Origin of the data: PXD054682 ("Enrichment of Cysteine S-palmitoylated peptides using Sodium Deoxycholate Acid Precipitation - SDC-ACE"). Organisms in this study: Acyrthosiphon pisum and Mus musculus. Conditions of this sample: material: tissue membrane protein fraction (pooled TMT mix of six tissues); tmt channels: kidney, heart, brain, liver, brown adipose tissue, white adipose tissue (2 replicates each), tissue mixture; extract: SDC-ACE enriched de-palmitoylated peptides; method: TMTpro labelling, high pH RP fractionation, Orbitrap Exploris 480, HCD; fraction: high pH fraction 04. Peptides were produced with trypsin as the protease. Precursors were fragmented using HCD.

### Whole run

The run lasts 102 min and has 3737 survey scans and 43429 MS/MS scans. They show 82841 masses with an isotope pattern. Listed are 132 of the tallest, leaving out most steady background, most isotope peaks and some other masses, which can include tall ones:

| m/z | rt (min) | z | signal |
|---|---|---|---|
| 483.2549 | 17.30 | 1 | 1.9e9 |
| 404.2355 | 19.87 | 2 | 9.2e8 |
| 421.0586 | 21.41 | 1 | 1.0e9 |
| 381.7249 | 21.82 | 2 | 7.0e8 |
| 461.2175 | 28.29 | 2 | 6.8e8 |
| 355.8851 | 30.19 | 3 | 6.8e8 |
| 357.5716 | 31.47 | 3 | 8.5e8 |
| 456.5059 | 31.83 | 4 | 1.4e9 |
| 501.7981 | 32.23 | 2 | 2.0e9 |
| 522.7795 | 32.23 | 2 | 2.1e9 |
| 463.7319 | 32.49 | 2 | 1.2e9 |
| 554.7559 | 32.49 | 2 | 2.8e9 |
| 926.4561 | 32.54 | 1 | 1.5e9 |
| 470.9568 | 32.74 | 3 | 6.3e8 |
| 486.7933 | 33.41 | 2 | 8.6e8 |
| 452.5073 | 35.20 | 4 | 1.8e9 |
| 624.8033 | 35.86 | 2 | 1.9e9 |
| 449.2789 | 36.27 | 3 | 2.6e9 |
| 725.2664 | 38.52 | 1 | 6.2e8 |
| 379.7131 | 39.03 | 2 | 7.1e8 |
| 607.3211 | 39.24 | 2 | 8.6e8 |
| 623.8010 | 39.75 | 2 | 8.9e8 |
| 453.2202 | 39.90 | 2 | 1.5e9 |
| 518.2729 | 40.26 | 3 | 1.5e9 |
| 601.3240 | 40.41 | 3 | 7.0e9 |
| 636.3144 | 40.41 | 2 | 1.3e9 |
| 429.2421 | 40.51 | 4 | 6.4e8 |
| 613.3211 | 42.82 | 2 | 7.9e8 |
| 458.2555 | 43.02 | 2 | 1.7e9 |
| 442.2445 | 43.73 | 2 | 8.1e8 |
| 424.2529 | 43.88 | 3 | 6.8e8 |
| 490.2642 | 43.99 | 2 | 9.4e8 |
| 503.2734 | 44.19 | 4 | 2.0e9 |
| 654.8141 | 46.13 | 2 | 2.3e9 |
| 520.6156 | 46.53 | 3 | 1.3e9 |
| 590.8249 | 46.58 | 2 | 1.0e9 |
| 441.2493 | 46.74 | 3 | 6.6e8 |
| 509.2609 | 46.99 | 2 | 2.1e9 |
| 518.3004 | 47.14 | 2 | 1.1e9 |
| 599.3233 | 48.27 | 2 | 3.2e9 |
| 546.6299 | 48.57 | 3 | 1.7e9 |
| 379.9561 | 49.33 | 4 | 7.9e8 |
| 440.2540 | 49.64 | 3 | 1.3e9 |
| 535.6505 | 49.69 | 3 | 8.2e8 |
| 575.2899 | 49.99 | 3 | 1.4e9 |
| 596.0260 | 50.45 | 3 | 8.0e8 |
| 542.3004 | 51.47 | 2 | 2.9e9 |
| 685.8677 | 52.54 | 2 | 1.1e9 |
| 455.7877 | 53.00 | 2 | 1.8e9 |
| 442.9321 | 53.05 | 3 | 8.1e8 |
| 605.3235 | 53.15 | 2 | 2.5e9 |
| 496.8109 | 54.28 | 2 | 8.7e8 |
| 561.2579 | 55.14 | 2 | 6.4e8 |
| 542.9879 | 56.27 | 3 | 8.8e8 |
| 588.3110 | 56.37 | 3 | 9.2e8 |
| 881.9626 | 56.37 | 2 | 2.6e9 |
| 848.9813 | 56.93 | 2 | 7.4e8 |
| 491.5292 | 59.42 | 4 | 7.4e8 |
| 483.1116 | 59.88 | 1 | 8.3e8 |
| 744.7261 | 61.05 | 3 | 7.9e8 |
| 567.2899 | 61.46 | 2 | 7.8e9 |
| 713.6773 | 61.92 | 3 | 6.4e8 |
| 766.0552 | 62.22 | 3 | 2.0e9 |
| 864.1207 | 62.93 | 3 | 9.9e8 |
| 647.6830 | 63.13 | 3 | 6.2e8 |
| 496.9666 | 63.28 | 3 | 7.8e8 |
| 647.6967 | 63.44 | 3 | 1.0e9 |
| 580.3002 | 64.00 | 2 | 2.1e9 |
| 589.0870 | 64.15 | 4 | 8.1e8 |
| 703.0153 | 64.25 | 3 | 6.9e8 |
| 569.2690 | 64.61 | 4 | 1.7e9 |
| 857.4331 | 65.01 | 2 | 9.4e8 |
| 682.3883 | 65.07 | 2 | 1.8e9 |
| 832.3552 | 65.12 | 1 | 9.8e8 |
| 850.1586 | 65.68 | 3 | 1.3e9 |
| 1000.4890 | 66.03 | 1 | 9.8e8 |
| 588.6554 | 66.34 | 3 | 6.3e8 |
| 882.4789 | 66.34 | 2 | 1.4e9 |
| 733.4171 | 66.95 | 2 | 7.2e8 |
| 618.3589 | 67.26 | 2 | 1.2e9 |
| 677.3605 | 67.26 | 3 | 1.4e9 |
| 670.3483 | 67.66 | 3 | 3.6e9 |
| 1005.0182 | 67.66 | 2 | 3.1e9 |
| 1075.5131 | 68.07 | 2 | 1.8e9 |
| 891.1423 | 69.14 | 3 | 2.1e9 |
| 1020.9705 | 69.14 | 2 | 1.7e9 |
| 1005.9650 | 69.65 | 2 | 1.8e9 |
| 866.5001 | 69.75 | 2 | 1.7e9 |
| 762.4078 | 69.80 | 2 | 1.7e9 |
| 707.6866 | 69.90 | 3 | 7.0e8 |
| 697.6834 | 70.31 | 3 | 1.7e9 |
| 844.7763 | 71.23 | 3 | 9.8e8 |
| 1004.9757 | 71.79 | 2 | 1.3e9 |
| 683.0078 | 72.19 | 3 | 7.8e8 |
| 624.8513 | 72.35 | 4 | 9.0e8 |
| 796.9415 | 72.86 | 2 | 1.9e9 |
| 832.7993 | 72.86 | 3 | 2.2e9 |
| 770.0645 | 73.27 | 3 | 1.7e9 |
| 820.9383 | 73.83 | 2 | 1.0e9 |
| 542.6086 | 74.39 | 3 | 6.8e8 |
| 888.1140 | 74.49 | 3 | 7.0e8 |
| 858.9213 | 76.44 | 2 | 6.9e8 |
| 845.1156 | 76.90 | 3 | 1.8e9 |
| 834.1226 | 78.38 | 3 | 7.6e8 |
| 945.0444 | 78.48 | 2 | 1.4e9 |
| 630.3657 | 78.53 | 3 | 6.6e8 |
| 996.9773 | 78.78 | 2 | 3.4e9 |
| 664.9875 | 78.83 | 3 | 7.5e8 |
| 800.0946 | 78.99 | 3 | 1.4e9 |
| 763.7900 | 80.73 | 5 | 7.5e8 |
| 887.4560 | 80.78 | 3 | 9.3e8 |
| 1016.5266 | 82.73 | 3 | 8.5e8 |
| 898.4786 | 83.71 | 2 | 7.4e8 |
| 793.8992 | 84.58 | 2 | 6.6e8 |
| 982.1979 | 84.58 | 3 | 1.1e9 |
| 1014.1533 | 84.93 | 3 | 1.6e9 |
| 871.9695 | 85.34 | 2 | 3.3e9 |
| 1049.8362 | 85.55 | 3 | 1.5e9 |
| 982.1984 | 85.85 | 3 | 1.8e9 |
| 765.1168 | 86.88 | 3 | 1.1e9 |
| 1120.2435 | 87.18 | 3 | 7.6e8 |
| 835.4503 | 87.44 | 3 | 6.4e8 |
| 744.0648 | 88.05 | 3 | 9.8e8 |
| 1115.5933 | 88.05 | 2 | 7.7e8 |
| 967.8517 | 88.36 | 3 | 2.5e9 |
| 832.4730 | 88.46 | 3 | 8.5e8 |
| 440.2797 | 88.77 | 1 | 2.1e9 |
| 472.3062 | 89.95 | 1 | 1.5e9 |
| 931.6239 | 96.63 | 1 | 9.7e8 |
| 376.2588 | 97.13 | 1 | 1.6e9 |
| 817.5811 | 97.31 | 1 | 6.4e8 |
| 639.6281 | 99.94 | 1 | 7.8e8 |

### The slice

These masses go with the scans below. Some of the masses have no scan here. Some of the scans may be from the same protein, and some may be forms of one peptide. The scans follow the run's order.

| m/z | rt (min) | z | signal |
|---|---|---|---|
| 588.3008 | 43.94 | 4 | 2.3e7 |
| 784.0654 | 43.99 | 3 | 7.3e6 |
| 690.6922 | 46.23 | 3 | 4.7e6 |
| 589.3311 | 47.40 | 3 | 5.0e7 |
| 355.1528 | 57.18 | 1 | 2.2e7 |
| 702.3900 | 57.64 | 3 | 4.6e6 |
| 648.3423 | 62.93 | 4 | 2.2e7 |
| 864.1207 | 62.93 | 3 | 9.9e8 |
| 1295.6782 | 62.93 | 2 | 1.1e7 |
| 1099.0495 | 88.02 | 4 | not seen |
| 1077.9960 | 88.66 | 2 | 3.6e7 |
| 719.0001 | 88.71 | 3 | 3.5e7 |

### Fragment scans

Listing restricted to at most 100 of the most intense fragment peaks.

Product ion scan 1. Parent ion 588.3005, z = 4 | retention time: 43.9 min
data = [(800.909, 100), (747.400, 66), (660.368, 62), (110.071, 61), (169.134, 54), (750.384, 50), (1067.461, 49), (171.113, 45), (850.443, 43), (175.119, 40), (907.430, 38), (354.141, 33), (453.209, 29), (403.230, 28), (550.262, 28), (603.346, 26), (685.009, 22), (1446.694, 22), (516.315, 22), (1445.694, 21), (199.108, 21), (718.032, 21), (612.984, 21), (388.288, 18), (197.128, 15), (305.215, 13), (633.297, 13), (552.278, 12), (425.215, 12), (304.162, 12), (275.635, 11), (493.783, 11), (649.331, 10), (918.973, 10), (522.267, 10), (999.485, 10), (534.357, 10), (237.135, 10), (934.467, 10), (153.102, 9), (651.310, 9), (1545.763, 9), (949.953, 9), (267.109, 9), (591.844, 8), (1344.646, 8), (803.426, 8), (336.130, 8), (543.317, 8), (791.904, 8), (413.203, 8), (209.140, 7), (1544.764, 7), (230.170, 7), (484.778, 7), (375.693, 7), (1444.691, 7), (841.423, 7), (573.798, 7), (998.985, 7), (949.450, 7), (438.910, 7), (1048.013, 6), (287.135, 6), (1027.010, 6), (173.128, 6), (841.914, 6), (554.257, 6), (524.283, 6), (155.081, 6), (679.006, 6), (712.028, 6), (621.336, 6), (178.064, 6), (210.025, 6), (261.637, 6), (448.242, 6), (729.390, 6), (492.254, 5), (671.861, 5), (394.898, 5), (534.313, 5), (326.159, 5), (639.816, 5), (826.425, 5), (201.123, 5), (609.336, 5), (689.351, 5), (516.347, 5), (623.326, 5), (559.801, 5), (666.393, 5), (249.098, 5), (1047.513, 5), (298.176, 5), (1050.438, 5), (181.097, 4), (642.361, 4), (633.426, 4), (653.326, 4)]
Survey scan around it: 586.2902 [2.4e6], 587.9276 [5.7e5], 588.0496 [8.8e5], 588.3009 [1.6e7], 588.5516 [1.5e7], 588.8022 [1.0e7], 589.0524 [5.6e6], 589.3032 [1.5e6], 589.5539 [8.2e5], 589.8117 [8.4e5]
Annotation:
y1	175.12
y2	304.16
y3	403.23
y4	516.32
y5	603.35
y6	660.37
y7	747.40
y8	907.43
y9	1067.46
y11(2+)	800.91
y12(2+)	850.44
y13(2+)	918.97
y13(3+)	612.98
y15(2+)	1027.01
y15(3+)	685.01
y16(3+)	718.03
b2	199.11
b3	298.18
b6	651.31
b6(2+)	326.16
b7	750.38
b7(2+)	375.69
b9(2+)	642.36
y2-17	287.14
y7-18	729.39
y9-17	1050.44
y11-18(2+)	791.90
b2-18	181.10
b6-18	633.30
a2	171.11
int(PV-28)	169.13
int(VT-28)	173.13
int(PV)	197.13
int(VT)	201.12
int(HV-28)	209.14
int(HV)	237.14
int(EH-18)	249.10
int(EH)	267.11
int(SEH-18)	336.13
int(SEH)	354.14
int(PVSE)	413.20
int(VSEH)	453.21
int(TK(tmtpro)-18)	516.35
int(TK(tmtpro))	534.36
int(PVSEH)	550.26
int(VTK(tmtpro))	633.43
int(PVSEHV)	649.33
H immonium	110.07
cleaved tag	305.22
Possible sequences: {"TPVSEHVTK(tmtpro)C(cam)C(cam)SGSLVER": "99%"}
From: Albumin (Alb, P07724)

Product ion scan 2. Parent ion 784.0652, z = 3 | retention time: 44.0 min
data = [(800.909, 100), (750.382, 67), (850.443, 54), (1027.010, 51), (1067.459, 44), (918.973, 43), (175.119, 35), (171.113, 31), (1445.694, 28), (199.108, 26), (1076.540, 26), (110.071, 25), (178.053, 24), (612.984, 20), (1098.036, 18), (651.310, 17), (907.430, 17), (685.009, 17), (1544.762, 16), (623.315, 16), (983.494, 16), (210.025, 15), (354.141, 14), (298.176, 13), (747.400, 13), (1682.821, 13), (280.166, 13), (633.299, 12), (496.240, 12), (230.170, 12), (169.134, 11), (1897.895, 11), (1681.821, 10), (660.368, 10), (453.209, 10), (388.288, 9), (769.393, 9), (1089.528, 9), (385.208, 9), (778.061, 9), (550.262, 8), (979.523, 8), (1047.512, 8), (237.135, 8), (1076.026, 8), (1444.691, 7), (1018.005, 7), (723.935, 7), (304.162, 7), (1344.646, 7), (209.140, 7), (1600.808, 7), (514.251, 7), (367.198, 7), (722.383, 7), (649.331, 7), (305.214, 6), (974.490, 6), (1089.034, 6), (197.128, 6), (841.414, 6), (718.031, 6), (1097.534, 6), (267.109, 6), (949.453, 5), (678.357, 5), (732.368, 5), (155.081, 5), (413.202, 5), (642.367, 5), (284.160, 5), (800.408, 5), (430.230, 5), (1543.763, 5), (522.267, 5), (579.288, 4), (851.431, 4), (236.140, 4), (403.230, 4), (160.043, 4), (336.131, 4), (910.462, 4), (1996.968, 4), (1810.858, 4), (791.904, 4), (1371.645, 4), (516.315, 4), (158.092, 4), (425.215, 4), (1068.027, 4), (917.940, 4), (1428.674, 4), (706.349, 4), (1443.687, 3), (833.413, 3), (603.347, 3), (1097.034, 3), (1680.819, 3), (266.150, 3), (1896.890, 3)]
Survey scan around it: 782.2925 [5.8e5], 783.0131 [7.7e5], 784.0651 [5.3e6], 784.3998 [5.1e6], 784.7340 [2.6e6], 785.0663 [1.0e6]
Same neutral mass as scan 1, at another charge and at about the same time. Shared peaks include scan 1's y8, y9, y11(2+), y12(2+), y13(2+), y15(2+), y15(3+) and y16(3+).
Annotation:
y1	175.12
y2	304.16
y3	403.23
y4	516.32
y5	603.35
y6	660.37
y7	747.40
y8	907.43
y9	1067.46
y11	1600.81
y11(2+)	800.91
y12(2+)	850.44
y13(2+)	918.97
y14(2+)	983.49
y15(2+)	1027.01
y15(3+)	685.01
y16(2+)	1076.54
y16(3+)	718.03
b2	199.11
b3	298.18
b4	385.21
b5	514.25
b6	651.31
b7	750.38
b8	851.43
b9(2+)	642.37
b10(2+)	722.38
b14(2+)	917.94
b15(2+)	974.49
y1-17	158.09
y11-18(2+)	791.90
y13-17(2+)	910.46
y15-18(2+)	1018.01
y16-17(2+)	1068.03
b3-18	280.17
b4-18	367.20
b5-18	496.24
b6-18	633.30
b7-18	732.37
b8-18	833.41
a2	171.11
a6	623.32
prec-18(3+)	778.06
int(PV-28)	169.13
int(PV)	197.13
int(HV-28)	209.14
int(HV)	237.14
int(PVS-18)	266.15
int(EH)	267.11
int(PVS)	284.16
int(SEH-18)	336.13
int(SEH)	354.14
int(PVSE)	413.20
int(VSEH)	453.21
int(PVSEH)	550.26
int(PVSEHV)	649.33
H immonium	110.07
cleaved tag	305.21
Possible sequences: {"TPVSEHVTK(tmtpro)C(cam)C(cam)SGSLVER": "99%"}
From: Albumin (Alb, P07724)

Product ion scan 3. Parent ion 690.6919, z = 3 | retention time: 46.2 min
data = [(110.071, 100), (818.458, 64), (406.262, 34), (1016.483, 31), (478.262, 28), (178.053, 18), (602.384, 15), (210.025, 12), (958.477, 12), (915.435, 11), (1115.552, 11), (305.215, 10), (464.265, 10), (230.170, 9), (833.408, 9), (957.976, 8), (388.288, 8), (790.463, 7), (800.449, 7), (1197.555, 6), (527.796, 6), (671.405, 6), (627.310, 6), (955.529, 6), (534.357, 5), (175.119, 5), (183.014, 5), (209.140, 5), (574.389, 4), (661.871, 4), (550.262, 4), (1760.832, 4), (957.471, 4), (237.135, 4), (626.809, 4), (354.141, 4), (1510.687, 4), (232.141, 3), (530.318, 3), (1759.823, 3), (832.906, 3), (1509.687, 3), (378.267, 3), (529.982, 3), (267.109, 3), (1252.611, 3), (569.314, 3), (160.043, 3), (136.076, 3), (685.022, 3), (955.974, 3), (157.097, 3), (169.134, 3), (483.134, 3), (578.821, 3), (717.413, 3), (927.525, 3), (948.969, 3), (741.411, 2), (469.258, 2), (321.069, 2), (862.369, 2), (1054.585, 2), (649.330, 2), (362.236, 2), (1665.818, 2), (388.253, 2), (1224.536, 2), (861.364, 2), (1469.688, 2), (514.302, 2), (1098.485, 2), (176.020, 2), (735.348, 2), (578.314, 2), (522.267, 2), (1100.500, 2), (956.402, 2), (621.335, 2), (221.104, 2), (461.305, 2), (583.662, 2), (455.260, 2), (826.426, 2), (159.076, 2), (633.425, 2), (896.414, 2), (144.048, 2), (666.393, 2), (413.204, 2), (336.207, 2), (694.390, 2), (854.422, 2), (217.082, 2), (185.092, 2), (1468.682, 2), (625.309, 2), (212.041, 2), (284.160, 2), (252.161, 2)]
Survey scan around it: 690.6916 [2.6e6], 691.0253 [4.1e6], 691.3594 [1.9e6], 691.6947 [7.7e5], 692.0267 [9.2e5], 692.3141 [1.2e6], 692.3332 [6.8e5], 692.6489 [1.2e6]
Annotation:
y4	483.13
y5	915.44
y6	1016.48
y7	1115.55
y8	1252.61
y8(2+)	626.81
y10	1468.68
y12(2+)	832.91
b1	406.26
b3	602.38
b5	818.46
b6(2+)	478.26
b7	1054.59
b7(2+)	527.80
b8(2+)	578.31
b4-18	671.41
b5-18	800.45
b6-18(2+)	469.26
b8-18(2+)	569.31
a1	378.27
a3	574.39
a5	790.46
prec-17(3+)	685.02
int(HV-28)	209.14
int(SE)	217.08
int(HV)	237.14
int(EH)	267.11
int(PVS)	284.16
int(C(cam)C(cam))	321.07
int(SEH)	354.14
int(PVSE)	413.20
int(TK(tmtpro))	534.36
int(PVSEH)	550.26
int(VTK(tmtpro))	633.43
int(PVSEHV)	649.33
int(TK(tmtpro)C(cam))	694.39
int(TK(tmtpro)C(cam)C(cam))	854.42
H immonium	110.07
cleaved tag	305.22
b8(2+) isotope	578.82
y8(2+) isotope	627.31
y10 isotope	1469.69
Possible sequences: {"(tmtpro)-TPVSEHVTK(tmtpro)C(cam)C(cam)SG": "99%"}
From: Albumin (Alb, P07724)

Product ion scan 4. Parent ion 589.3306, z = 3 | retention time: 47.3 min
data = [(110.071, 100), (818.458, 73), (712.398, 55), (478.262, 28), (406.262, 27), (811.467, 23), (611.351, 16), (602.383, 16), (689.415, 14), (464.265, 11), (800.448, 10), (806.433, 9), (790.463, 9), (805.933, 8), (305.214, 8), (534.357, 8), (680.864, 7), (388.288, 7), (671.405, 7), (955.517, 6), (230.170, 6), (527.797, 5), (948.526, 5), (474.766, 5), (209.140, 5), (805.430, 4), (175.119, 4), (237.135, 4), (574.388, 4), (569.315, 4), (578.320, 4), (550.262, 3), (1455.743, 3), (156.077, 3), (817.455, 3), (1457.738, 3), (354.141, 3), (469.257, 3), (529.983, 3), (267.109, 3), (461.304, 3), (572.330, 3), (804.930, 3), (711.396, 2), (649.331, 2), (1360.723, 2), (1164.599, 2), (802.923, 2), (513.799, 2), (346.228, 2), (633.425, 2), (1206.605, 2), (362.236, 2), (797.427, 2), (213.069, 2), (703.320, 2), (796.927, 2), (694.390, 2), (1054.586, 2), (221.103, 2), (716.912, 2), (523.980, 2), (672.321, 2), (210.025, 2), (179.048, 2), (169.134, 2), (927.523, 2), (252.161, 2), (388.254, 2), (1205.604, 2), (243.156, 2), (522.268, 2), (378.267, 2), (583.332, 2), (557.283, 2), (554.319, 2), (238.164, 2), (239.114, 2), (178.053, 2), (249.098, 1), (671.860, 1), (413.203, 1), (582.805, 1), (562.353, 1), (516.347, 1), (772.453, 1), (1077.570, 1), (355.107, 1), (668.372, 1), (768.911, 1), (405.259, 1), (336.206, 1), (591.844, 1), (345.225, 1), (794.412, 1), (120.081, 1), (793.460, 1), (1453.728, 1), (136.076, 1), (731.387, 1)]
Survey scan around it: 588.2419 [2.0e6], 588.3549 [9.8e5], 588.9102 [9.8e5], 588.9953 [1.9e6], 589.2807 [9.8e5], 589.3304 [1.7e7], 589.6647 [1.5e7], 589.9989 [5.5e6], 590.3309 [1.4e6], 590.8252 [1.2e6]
Relative to scan 3, the neutral mass is about 304.08 Da lighter. Shared peaks include that scan's b1, b3, b5, b6(2+), b7, b7(2+) and b8(2+). Shifted by that mass: that scan's y4 to 179.05 (y1 here), y5 to 611.35 (y2 here), y6 to 712.40 (y3 here), y7 to 811.47 (y4 here), y8 to 948.53 (y5 here).
Annotation:
y1	179.05
y2	611.35
y3	712.40
y4	811.47
y5	948.53
y5(2+)	474.77
y6	1077.57
y7	1164.60
y7(2+)	582.81
y9	1360.72
y9(2+)	680.86
b1	406.26
b3	602.38
b4	689.42
b5	818.46
b6	955.52
b6(2+)	478.26
b7	1054.59
b7(2+)	527.80
b8(2+)	578.32
y3-18	694.39
y4-18	793.46
y9-18(2+)	671.86
b4-18	671.41
b5-18	800.45
b6-18(2+)	469.26
b8-18(2+)	569.32
a1	378.27
a3	574.39
a5	790.46
a6	927.52
prec-18(3+)	583.33
int(HV-28)	209.14
int(HV)	237.14
int(EH-28)	239.11
int(EH-18)	249.10
int(EH)	267.11
int(SEH)	354.14
int(PVSE)	413.20
int(TK(tmtpro)-18)	516.35
int(TK(tmtpro))	534.36
int(PVSEH)	550.26
int(VTK(tmtpro))	633.43
int(PVSEHV)	649.33
H immonium	110.07
cleaved tag	305.21
Possible sequences: {"(tmtpro)-TPVSEHVTK(tmtpro)C(cam)": "99%"}
From: Albumin (Alb, P07724)

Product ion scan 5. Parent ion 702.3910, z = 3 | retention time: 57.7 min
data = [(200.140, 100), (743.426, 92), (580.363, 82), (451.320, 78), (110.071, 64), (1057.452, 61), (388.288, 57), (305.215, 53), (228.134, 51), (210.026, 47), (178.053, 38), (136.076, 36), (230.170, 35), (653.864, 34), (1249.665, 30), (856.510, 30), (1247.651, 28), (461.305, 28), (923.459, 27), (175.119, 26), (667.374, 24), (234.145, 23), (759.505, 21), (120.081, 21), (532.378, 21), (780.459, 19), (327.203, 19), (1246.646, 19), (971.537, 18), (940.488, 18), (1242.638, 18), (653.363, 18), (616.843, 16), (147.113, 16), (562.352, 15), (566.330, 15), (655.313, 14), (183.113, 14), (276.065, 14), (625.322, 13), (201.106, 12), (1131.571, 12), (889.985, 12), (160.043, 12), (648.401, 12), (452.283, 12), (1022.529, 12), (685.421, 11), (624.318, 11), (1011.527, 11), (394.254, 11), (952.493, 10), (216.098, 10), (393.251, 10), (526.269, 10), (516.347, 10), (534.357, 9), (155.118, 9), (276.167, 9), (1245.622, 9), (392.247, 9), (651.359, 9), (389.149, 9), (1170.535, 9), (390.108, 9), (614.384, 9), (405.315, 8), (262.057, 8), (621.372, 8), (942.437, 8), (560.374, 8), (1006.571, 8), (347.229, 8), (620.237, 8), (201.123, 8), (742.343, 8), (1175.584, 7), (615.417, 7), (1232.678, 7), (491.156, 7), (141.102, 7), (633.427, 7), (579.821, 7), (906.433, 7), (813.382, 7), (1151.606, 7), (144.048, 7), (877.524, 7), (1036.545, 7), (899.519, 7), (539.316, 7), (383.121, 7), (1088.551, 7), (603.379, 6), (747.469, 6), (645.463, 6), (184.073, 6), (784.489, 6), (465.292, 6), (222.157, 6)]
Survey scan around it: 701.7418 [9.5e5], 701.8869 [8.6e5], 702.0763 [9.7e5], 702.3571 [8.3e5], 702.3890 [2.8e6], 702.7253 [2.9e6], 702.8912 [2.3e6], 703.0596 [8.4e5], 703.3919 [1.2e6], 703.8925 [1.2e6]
Annotation:
y1	451.32
y2	580.36
y3	743.43
y4	856.51
y5	971.54
y6	1131.57
y7	1245.62
y9(2+)	889.99
b2	228.13
b3	327.20
b4	759.51
b8	1249.67
y2-18	562.35
a2	200.14
int(C(cam)DL)	389.15
int(NC(cam)D)	390.11
int(TNC(cam)D)	491.16
int(VK(tmtpro)T-18)	615.42
int(VK(tmtpro)T)	633.43
int(LVK(tmtpro))	645.46
int(K(tmtpro)TN)	648.40
int(VK(tmtpro)TN)	747.47
Y immonium	136.08
cleaved tag	305.22
Possible sequences: {"NLVK(tmtpro)TNC(cam)DLYEK(tmtpro)": "99%"}
From: Albumin (Alb, P07724)

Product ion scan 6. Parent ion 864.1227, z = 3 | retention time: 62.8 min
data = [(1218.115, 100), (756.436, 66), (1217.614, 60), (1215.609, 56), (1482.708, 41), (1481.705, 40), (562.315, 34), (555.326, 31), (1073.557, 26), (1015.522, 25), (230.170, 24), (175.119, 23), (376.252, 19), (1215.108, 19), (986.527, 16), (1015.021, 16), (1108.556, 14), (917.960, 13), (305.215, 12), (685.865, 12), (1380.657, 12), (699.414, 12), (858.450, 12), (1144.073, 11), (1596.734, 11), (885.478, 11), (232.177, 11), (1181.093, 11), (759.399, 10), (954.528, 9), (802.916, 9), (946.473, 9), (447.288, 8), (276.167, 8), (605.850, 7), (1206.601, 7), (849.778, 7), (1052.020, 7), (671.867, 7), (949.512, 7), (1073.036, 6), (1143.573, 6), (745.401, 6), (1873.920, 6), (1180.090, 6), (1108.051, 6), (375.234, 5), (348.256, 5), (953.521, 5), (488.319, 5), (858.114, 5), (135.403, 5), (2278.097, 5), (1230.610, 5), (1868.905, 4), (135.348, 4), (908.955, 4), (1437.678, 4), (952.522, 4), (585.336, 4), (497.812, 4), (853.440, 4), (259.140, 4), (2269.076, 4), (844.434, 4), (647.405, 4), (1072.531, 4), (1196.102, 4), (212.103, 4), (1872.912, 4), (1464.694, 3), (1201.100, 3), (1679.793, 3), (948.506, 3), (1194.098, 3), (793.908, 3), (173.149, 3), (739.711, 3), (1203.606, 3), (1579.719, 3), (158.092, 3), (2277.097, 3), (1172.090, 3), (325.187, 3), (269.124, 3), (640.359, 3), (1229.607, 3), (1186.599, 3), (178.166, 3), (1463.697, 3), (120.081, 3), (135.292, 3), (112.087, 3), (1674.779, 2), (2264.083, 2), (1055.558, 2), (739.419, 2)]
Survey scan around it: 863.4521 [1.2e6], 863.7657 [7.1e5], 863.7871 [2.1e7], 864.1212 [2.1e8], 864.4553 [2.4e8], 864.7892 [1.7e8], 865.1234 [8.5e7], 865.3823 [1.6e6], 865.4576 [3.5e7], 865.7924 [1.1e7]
Annotation:
y1	175.12
y2	276.17
y3	375.23
y4	488.32
y6	699.41
y7	756.44
y8	885.48
y9	986.53
y10	1073.56
y12	1380.66
y13	1481.71
y14	1596.73
y15(2+)	1015.02
y16(2+)	1072.53
y17(2+)	1108.05
b1	376.25
b2	447.29
b3	562.32
b4(2+)	497.81
b5(2+)	555.33
b6(2+)	605.85
b7(2+)	685.87
b8(2+)	759.40
b9(2+)	802.92
b10(2+)	853.44
b11(2+)	917.96
b12(2+)	946.47
b14(2+)	1052.02
b15(2+)	1108.56
y1-17	158.09
y2-17	259.14
y5-17	585.34
y11-17	1203.61
y13-18	1463.70
y14-17	1579.72
b9-18(2+)	793.91
b10-18(2+)	844.43
b11-18(2+)	908.96
b12-18	1873.92
a1	348.26
prec-18(3+)	858.11
prec-17(3+)	858.45
int(PN)	212.10
int(GPN)	269.12
int(PNL)	325.19
R-17 immonium	112.09
F immonium	120.08
cleaved tag	305.22
y15(2+) isotope	1015.52
y16(2+) isotope	1073.04
y13-18 isotope	1464.69
y13 isotope	1482.71
Possible sequences: {"(tmtpro)-AADK(tmtpro)DTC(cam)FSTEGPNLVTR": "99%"}
From: Albumin (Alb, P07724)

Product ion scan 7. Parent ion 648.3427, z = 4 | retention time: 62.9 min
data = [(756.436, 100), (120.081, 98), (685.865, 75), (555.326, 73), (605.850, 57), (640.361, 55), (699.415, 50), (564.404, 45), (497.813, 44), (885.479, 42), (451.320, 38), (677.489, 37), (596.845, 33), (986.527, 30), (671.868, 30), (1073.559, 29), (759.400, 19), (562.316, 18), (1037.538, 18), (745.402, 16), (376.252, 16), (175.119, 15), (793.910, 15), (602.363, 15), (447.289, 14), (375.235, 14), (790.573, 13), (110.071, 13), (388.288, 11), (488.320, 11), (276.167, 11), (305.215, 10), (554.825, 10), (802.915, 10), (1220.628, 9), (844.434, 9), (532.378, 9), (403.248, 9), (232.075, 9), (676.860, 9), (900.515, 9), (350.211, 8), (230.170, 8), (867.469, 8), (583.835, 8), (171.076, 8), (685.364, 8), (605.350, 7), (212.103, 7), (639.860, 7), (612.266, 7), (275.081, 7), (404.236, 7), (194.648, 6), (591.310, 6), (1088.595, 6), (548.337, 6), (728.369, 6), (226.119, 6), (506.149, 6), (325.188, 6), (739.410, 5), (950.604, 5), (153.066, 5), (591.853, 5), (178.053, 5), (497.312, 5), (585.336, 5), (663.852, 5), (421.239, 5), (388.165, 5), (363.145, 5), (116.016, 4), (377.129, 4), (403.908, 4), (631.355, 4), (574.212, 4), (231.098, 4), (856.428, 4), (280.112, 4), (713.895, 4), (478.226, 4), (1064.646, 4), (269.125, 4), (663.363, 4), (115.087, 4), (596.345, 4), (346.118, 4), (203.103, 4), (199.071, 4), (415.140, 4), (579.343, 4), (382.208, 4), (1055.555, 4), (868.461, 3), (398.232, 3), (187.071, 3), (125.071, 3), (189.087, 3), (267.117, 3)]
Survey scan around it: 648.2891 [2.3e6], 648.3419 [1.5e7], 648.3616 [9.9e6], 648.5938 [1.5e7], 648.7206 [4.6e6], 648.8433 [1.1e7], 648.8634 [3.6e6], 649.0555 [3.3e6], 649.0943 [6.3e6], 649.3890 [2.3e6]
The same neutral mass as scan 6, in a different charge state and at about the same time. Recurring here: that scan's y2, y3, y4, y6, y7, y8, y9 and y10.
Annotation:
y1	175.12
y2	276.17
y3	375.24
y4	488.32
y5	602.36
y6	699.42
y6(2+)	350.21
y7	756.44
y8	885.48
y9	986.53
y10	1073.56
y11	1220.63
b1	376.25
b2	447.29
b3	562.32
b4(2+)	497.81
b5(2+)	555.33
b6(2+)	605.85
b7(2+)	685.87
b8(2+)	759.40
b9(2+)	802.92
y5-17	585.34
y7-17	739.41
y8-18	867.47
y8-17	868.46
y10-18	1055.56
b6-18(2+)	596.85
b7-18(2+)	676.86
b9-18(2+)	793.91
b10-18(2+)	844.43
int(ST-18)	171.08
int(AD)	187.07
int(ST)	189.09
int(TE-28)	203.10
int(PN)	212.10
int(TE)	231.10
int(GPN)	269.13
int(PNL)	325.19
int(GPNL)	382.21
int(DK(tmtpro))	548.34
int(DK(tmtpro)D)	663.36
F immonium	120.08
cleaved tag	305.22
Possible sequences: {"(tmtpro)-AADK(tmtpro)DTC(cam)FSTEGPNLVTR": "99%"}
From: Albumin (Alb, P07724)

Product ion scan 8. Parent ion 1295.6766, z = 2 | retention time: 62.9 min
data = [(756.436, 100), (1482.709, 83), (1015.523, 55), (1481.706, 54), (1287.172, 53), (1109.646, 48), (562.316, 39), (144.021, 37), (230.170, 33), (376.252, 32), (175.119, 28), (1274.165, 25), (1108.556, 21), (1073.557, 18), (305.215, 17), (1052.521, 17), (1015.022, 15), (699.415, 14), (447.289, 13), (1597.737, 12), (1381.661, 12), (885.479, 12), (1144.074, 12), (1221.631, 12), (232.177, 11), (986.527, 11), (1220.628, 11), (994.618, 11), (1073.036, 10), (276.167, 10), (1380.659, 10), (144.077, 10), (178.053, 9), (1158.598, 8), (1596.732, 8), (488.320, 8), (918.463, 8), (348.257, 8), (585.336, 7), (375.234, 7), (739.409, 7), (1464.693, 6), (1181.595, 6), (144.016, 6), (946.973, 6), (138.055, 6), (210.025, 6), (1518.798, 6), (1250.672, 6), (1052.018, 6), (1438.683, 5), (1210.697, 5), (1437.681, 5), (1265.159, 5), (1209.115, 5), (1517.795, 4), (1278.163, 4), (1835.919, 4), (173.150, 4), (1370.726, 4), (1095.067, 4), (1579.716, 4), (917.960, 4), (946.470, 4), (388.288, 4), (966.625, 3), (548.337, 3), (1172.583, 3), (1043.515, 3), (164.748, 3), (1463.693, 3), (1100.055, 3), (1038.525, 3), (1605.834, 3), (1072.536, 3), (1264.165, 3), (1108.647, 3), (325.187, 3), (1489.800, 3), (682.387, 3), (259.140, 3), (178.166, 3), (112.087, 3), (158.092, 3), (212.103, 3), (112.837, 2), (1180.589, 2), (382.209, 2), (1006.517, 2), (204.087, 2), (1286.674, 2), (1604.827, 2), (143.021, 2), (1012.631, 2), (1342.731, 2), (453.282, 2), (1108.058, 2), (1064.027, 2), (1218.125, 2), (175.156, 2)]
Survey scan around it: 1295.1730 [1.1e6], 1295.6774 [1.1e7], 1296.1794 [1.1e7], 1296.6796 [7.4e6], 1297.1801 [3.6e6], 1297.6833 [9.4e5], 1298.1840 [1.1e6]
Same neutral mass as scan 7, at another charge and at about the same time. Recurring here: that scan's y3, y4, y6, y7, y8, y9, y10 and y11.
Annotation:
y1	175.12
y2	276.17
y3	375.23
y4	488.32
y6	699.42
y7	756.44
y8	885.48
y9	986.53
y10	1073.56
y11	1220.63
y12	1380.66
y13	1481.71
y14	1596.73
y15(2+)	1015.02
y16(2+)	1072.54
y17(2+)	1108.06
b1	376.25
b2	447.29
b3	562.32
b4	994.62
b5	1109.65
b6	1210.70
b7	1370.73
b8	1517.80
b9	1604.83
b11(2+)	917.96
b12(2+)	946.47
b14(2+)	1052.02
b15(2+)	1108.56
y1-17	158.09
y2-17	259.14
y5-17	585.34
y6-17	682.39
y7-17	739.41
y13-18	1463.69
y14-17	1579.72
y15-17(2+)	1006.52
y16-17(2+)	1064.03
b14-17(2+)	1043.52
b15-17(2+)	1100.06
a1	348.26
a4	966.63
a7	1342.73
a8	1489.80
prec-18(2+)	1286.67
prec-17(2+)	1287.17
int(PN)	212.10
int(PNL)	325.19
int(GPNL)	382.21
int(DK(tmtpro))	548.34
R-17 immonium	112.09
cleaved tag	305.22
b11(2+) isotope	918.46
b12(2+) isotope	946.97
y11 isotope	1221.63
y12 isotope	1381.66
y13 isotope	1482.71
b8 isotope	1518.80
y14 isotope	1597.74
b9 isotope	1605.83
Possible sequences: {"(tmtpro)-AADK(tmtpro)DTC(cam)FSTEGPNLVTR": "99%"}
From: Albumin (Alb, P07724)

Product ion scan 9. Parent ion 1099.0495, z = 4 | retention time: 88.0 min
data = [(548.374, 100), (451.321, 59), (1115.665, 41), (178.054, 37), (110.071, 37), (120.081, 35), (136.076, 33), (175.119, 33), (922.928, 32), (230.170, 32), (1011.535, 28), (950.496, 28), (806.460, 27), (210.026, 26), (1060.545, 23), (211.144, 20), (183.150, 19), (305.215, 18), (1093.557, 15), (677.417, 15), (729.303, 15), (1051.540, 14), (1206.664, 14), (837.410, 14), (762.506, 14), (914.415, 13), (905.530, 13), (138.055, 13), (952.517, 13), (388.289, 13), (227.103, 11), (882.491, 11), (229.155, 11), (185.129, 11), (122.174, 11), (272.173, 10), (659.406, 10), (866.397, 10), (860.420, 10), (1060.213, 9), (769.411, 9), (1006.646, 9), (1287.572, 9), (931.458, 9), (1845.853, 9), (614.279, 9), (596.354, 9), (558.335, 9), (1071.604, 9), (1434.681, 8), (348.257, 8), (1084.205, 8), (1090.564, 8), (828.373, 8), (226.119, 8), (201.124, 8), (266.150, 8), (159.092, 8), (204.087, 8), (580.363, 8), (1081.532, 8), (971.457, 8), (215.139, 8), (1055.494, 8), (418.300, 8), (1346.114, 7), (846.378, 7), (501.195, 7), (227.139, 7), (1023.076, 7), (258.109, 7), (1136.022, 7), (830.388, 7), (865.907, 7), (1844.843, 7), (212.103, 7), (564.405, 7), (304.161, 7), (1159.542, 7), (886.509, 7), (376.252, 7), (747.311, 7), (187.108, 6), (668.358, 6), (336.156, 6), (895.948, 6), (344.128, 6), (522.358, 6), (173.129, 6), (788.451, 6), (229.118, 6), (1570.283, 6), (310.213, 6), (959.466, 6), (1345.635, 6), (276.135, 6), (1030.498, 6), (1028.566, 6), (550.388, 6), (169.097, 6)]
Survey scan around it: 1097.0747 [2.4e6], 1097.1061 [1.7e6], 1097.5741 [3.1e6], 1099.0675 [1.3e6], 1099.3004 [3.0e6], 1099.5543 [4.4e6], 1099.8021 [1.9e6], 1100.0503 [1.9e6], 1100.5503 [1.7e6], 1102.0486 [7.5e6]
Annotation:
y1	451.32
y2	548.37
y3	677.42
y4	806.46
y5	905.53
y7	1115.67
y7(2+)	558.34
b11(2+)	830.39
b12(2+)	865.91
b13	1844.84
b13(2+)	922.93
b14(2+)	971.46
b16(2+)	1055.49
y3-18	659.41
y4-18	788.45
b13-17(2+)	914.42
b20-17(2+)	1287.57
a3	336.16
int(PPA)	266.15
int(PLV)	310.21
F immonium	120.08
Y immonium	136.08
cleaved tag	305.22
b13 isotope	1845.85
Possible sequences: {"YEATLEK(tmtpro)C(cam)C(cam)AEANPPAC(cam)YGTVLAEFQPLVEEPK(tmtpro)": "90%"}
From: Albumin (Alb, P07724)

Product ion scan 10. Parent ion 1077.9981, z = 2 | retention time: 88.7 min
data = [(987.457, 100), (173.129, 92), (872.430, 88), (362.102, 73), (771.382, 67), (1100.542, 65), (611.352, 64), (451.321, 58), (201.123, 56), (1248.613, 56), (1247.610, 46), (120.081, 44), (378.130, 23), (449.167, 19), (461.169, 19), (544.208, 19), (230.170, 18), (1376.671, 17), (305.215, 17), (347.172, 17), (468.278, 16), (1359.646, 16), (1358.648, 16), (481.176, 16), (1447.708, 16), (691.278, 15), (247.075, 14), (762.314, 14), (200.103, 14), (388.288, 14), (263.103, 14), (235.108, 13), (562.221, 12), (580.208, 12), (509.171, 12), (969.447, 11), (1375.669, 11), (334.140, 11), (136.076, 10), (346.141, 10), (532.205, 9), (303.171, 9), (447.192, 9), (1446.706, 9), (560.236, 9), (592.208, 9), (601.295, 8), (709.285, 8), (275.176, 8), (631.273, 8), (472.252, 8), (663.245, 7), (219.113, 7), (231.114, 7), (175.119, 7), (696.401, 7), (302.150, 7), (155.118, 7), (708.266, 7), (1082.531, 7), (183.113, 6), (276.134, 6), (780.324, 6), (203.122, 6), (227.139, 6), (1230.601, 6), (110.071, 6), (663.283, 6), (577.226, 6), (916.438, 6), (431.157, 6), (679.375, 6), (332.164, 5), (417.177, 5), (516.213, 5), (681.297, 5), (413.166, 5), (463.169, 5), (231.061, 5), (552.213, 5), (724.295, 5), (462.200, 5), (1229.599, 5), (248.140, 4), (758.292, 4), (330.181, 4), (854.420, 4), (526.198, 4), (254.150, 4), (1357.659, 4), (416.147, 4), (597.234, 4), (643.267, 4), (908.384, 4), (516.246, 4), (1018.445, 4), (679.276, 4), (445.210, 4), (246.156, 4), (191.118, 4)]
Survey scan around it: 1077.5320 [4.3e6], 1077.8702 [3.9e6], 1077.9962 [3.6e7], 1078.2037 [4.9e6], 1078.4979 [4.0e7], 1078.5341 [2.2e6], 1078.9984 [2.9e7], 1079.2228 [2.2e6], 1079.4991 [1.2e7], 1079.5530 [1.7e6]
Annotation:
y1	451.32
y2	611.35
y3	771.38
y4	872.43
y5	987.46
y6	1100.54
y7	1247.61
y8	1375.67
y9	1446.71
b2	201.12
b3	332.16
b4	447.19
b5	562.22
b6	709.29
b7	780.32
b8	908.38
y4-18	854.42
y5-18	969.45
y6-18	1082.53
y7-18	1229.60
y8-18	1357.66
y8-17	1358.65
b2-18	183.11
b5-18	544.21
b6-18	691.28
b7-18	762.31
a2	173.13
a6	681.30
int(FA-28)	191.12
int(AQ)	200.10
int(FA)	219.11
int(DD)	231.06
int(DF-28)	235.11
int(MD)	247.08
int(QF-28)	248.14
int(DF)	263.10
int(QF)	276.13
int(DFA)	334.14
int(VMD)	346.14
int(FAQ)	347.17
int(MDD)	362.10
int(DDF)	378.13
int(DDFA)	449.17
int(VMDD)	461.17
int(DFAQ)	462.20
int(MDDF)	509.17
F immonium	120.08
cleaved tag	305.22
y7-18 isotope	1230.60
y7 isotope	1248.61
y8-17 isotope	1359.65
y8 isotope	1376.67
Possible sequences: {"TVMDDFAQFLDTC(cam)C(cam)K(tmtpro)": "99%"}
From: Albumin (Alb, P07724)

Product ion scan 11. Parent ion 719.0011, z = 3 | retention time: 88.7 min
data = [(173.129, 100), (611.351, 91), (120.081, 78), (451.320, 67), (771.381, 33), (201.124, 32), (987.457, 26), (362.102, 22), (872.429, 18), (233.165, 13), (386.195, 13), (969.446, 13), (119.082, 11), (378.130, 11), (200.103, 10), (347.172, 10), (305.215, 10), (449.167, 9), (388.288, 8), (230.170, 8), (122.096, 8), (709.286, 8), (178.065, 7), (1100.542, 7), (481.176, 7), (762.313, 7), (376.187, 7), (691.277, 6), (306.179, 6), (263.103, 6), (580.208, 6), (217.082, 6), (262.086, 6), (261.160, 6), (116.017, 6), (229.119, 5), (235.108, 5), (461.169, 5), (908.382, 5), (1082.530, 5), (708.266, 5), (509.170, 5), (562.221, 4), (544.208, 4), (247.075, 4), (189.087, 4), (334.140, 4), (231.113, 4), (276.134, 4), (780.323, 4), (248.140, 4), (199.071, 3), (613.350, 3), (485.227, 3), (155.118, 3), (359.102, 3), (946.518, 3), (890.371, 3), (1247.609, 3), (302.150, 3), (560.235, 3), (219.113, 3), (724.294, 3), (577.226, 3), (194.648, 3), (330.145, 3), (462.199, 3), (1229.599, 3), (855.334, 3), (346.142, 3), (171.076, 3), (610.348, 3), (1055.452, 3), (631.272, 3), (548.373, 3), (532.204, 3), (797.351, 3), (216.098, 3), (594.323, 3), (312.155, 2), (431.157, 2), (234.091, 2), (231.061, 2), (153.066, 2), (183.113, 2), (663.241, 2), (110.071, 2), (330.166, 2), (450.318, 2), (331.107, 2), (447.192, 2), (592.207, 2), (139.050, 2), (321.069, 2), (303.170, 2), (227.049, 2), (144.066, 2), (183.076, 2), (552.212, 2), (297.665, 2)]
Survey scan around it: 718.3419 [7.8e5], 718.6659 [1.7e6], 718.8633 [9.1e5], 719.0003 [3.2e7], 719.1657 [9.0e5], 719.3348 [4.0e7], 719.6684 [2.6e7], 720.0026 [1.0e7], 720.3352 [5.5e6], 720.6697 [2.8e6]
The same neutral mass as scan 10, at another charge and at about the same time. The peaks in common include scan 10's b8, y1, y2, y3, y4, y5, y6 and y7.
Annotation:
y1	451.32
y2	611.35
y2(2+)	306.18
y3	771.38
y3(2+)	386.20
y4	872.43
y5	987.46
y6	1100.54
y7	1247.61
b2	201.12
b4	447.19
b5	562.22
b6	709.29
b7	780.32
b8	908.38
b9	1055.45
y2-17	594.32
y2-17(2+)	297.67
y5-18	969.45
y5-18(2+)	485.23
y6-18	1082.53
y7-18	1229.60
b2-18	183.11
b5-18	544.21
b6-18	691.28
b7-18	762.31
b8-18	890.37
a2	173.13
int(DT-28)	189.09
int(DT-18)	199.07
int(AQ)	200.10
int(DT)	217.08
int(FA)	219.11
int(LD)	229.12
int(DD)	231.06
int(FL-28)	233.17
int(TC(cam)-28)	234.09
int(DF-28)	235.11
int(MD)	247.08
int(QF-28)	248.14
int(FL)	261.16
int(TC(cam))	262.09
int(DF)	263.10
int(QF)	276.13
int(LDT-18)	312.16
int(C(cam)C(cam))	321.07
int(LDT)	330.17
int(DFA)	334.14
int(VMD)	346.14
int(FAQ)	347.17
int(MDD)	362.10
int(FLD)	376.19
int(DDF)	378.13
int(DDFA)	449.17
int(VMDD)	461.17
int(DFAQ)	462.20
int(MDDF)	509.17
F immonium	120.08
cleaved tag	305.22
Possible sequences: {"TVMDDFAQFLDTC(cam)C(cam)K(tmtpro)": "99%"}
From: Albumin (Alb, P07724)

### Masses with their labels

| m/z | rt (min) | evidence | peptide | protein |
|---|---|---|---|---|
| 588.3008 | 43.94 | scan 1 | TPVSEHVTK(tmtpro)C(cam)C(cam)SGSLVER | Alb |
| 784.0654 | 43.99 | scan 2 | TPVSEHVTK(tmtpro)C(cam)C(cam)SGSLVER | Alb |
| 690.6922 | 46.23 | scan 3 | (tmtpro)-TPVSEHVTK(tmtpro)C(cam)C(cam)SG | Alb |
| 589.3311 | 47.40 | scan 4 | (tmtpro)-TPVSEHVTK(tmtpro)C(cam) | Alb |
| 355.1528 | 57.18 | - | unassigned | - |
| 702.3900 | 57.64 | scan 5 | NLVK(tmtpro)TNC(cam)DLYEK(tmtpro) | Alb |
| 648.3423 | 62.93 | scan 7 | (tmtpro)-AADK(tmtpro)DTC(cam)FSTEGPNLVTR | Alb |
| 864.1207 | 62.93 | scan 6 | (tmtpro)-AADK(tmtpro)DTC(cam)FSTEGPNLVTR | Alb |
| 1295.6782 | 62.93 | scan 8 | (tmtpro)-AADK(tmtpro)DTC(cam)FSTEGPNLVTR | Alb |
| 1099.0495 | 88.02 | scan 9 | YEATLEK(tmtpro)C(cam)C(cam)AEANPPAC(cam)YGTVLAEFQPLVEEPK(tmtpro) | Alb |
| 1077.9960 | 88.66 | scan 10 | TVMDDFAQFLDTC(cam)C(cam)K(tmtpro) | Alb |
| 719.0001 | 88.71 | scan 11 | TVMDDFAQFLDTC(cam)C(cam)K(tmtpro) | Alb |

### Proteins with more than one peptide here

- Scans 1, 2, 3, 4, 5, 6, 7, 8, 9, 10 and 11: 7 peptides of Albumin (Alb, P07724). These scans cover residues 377-421, 491-508 and 570-602 of its 608 residues.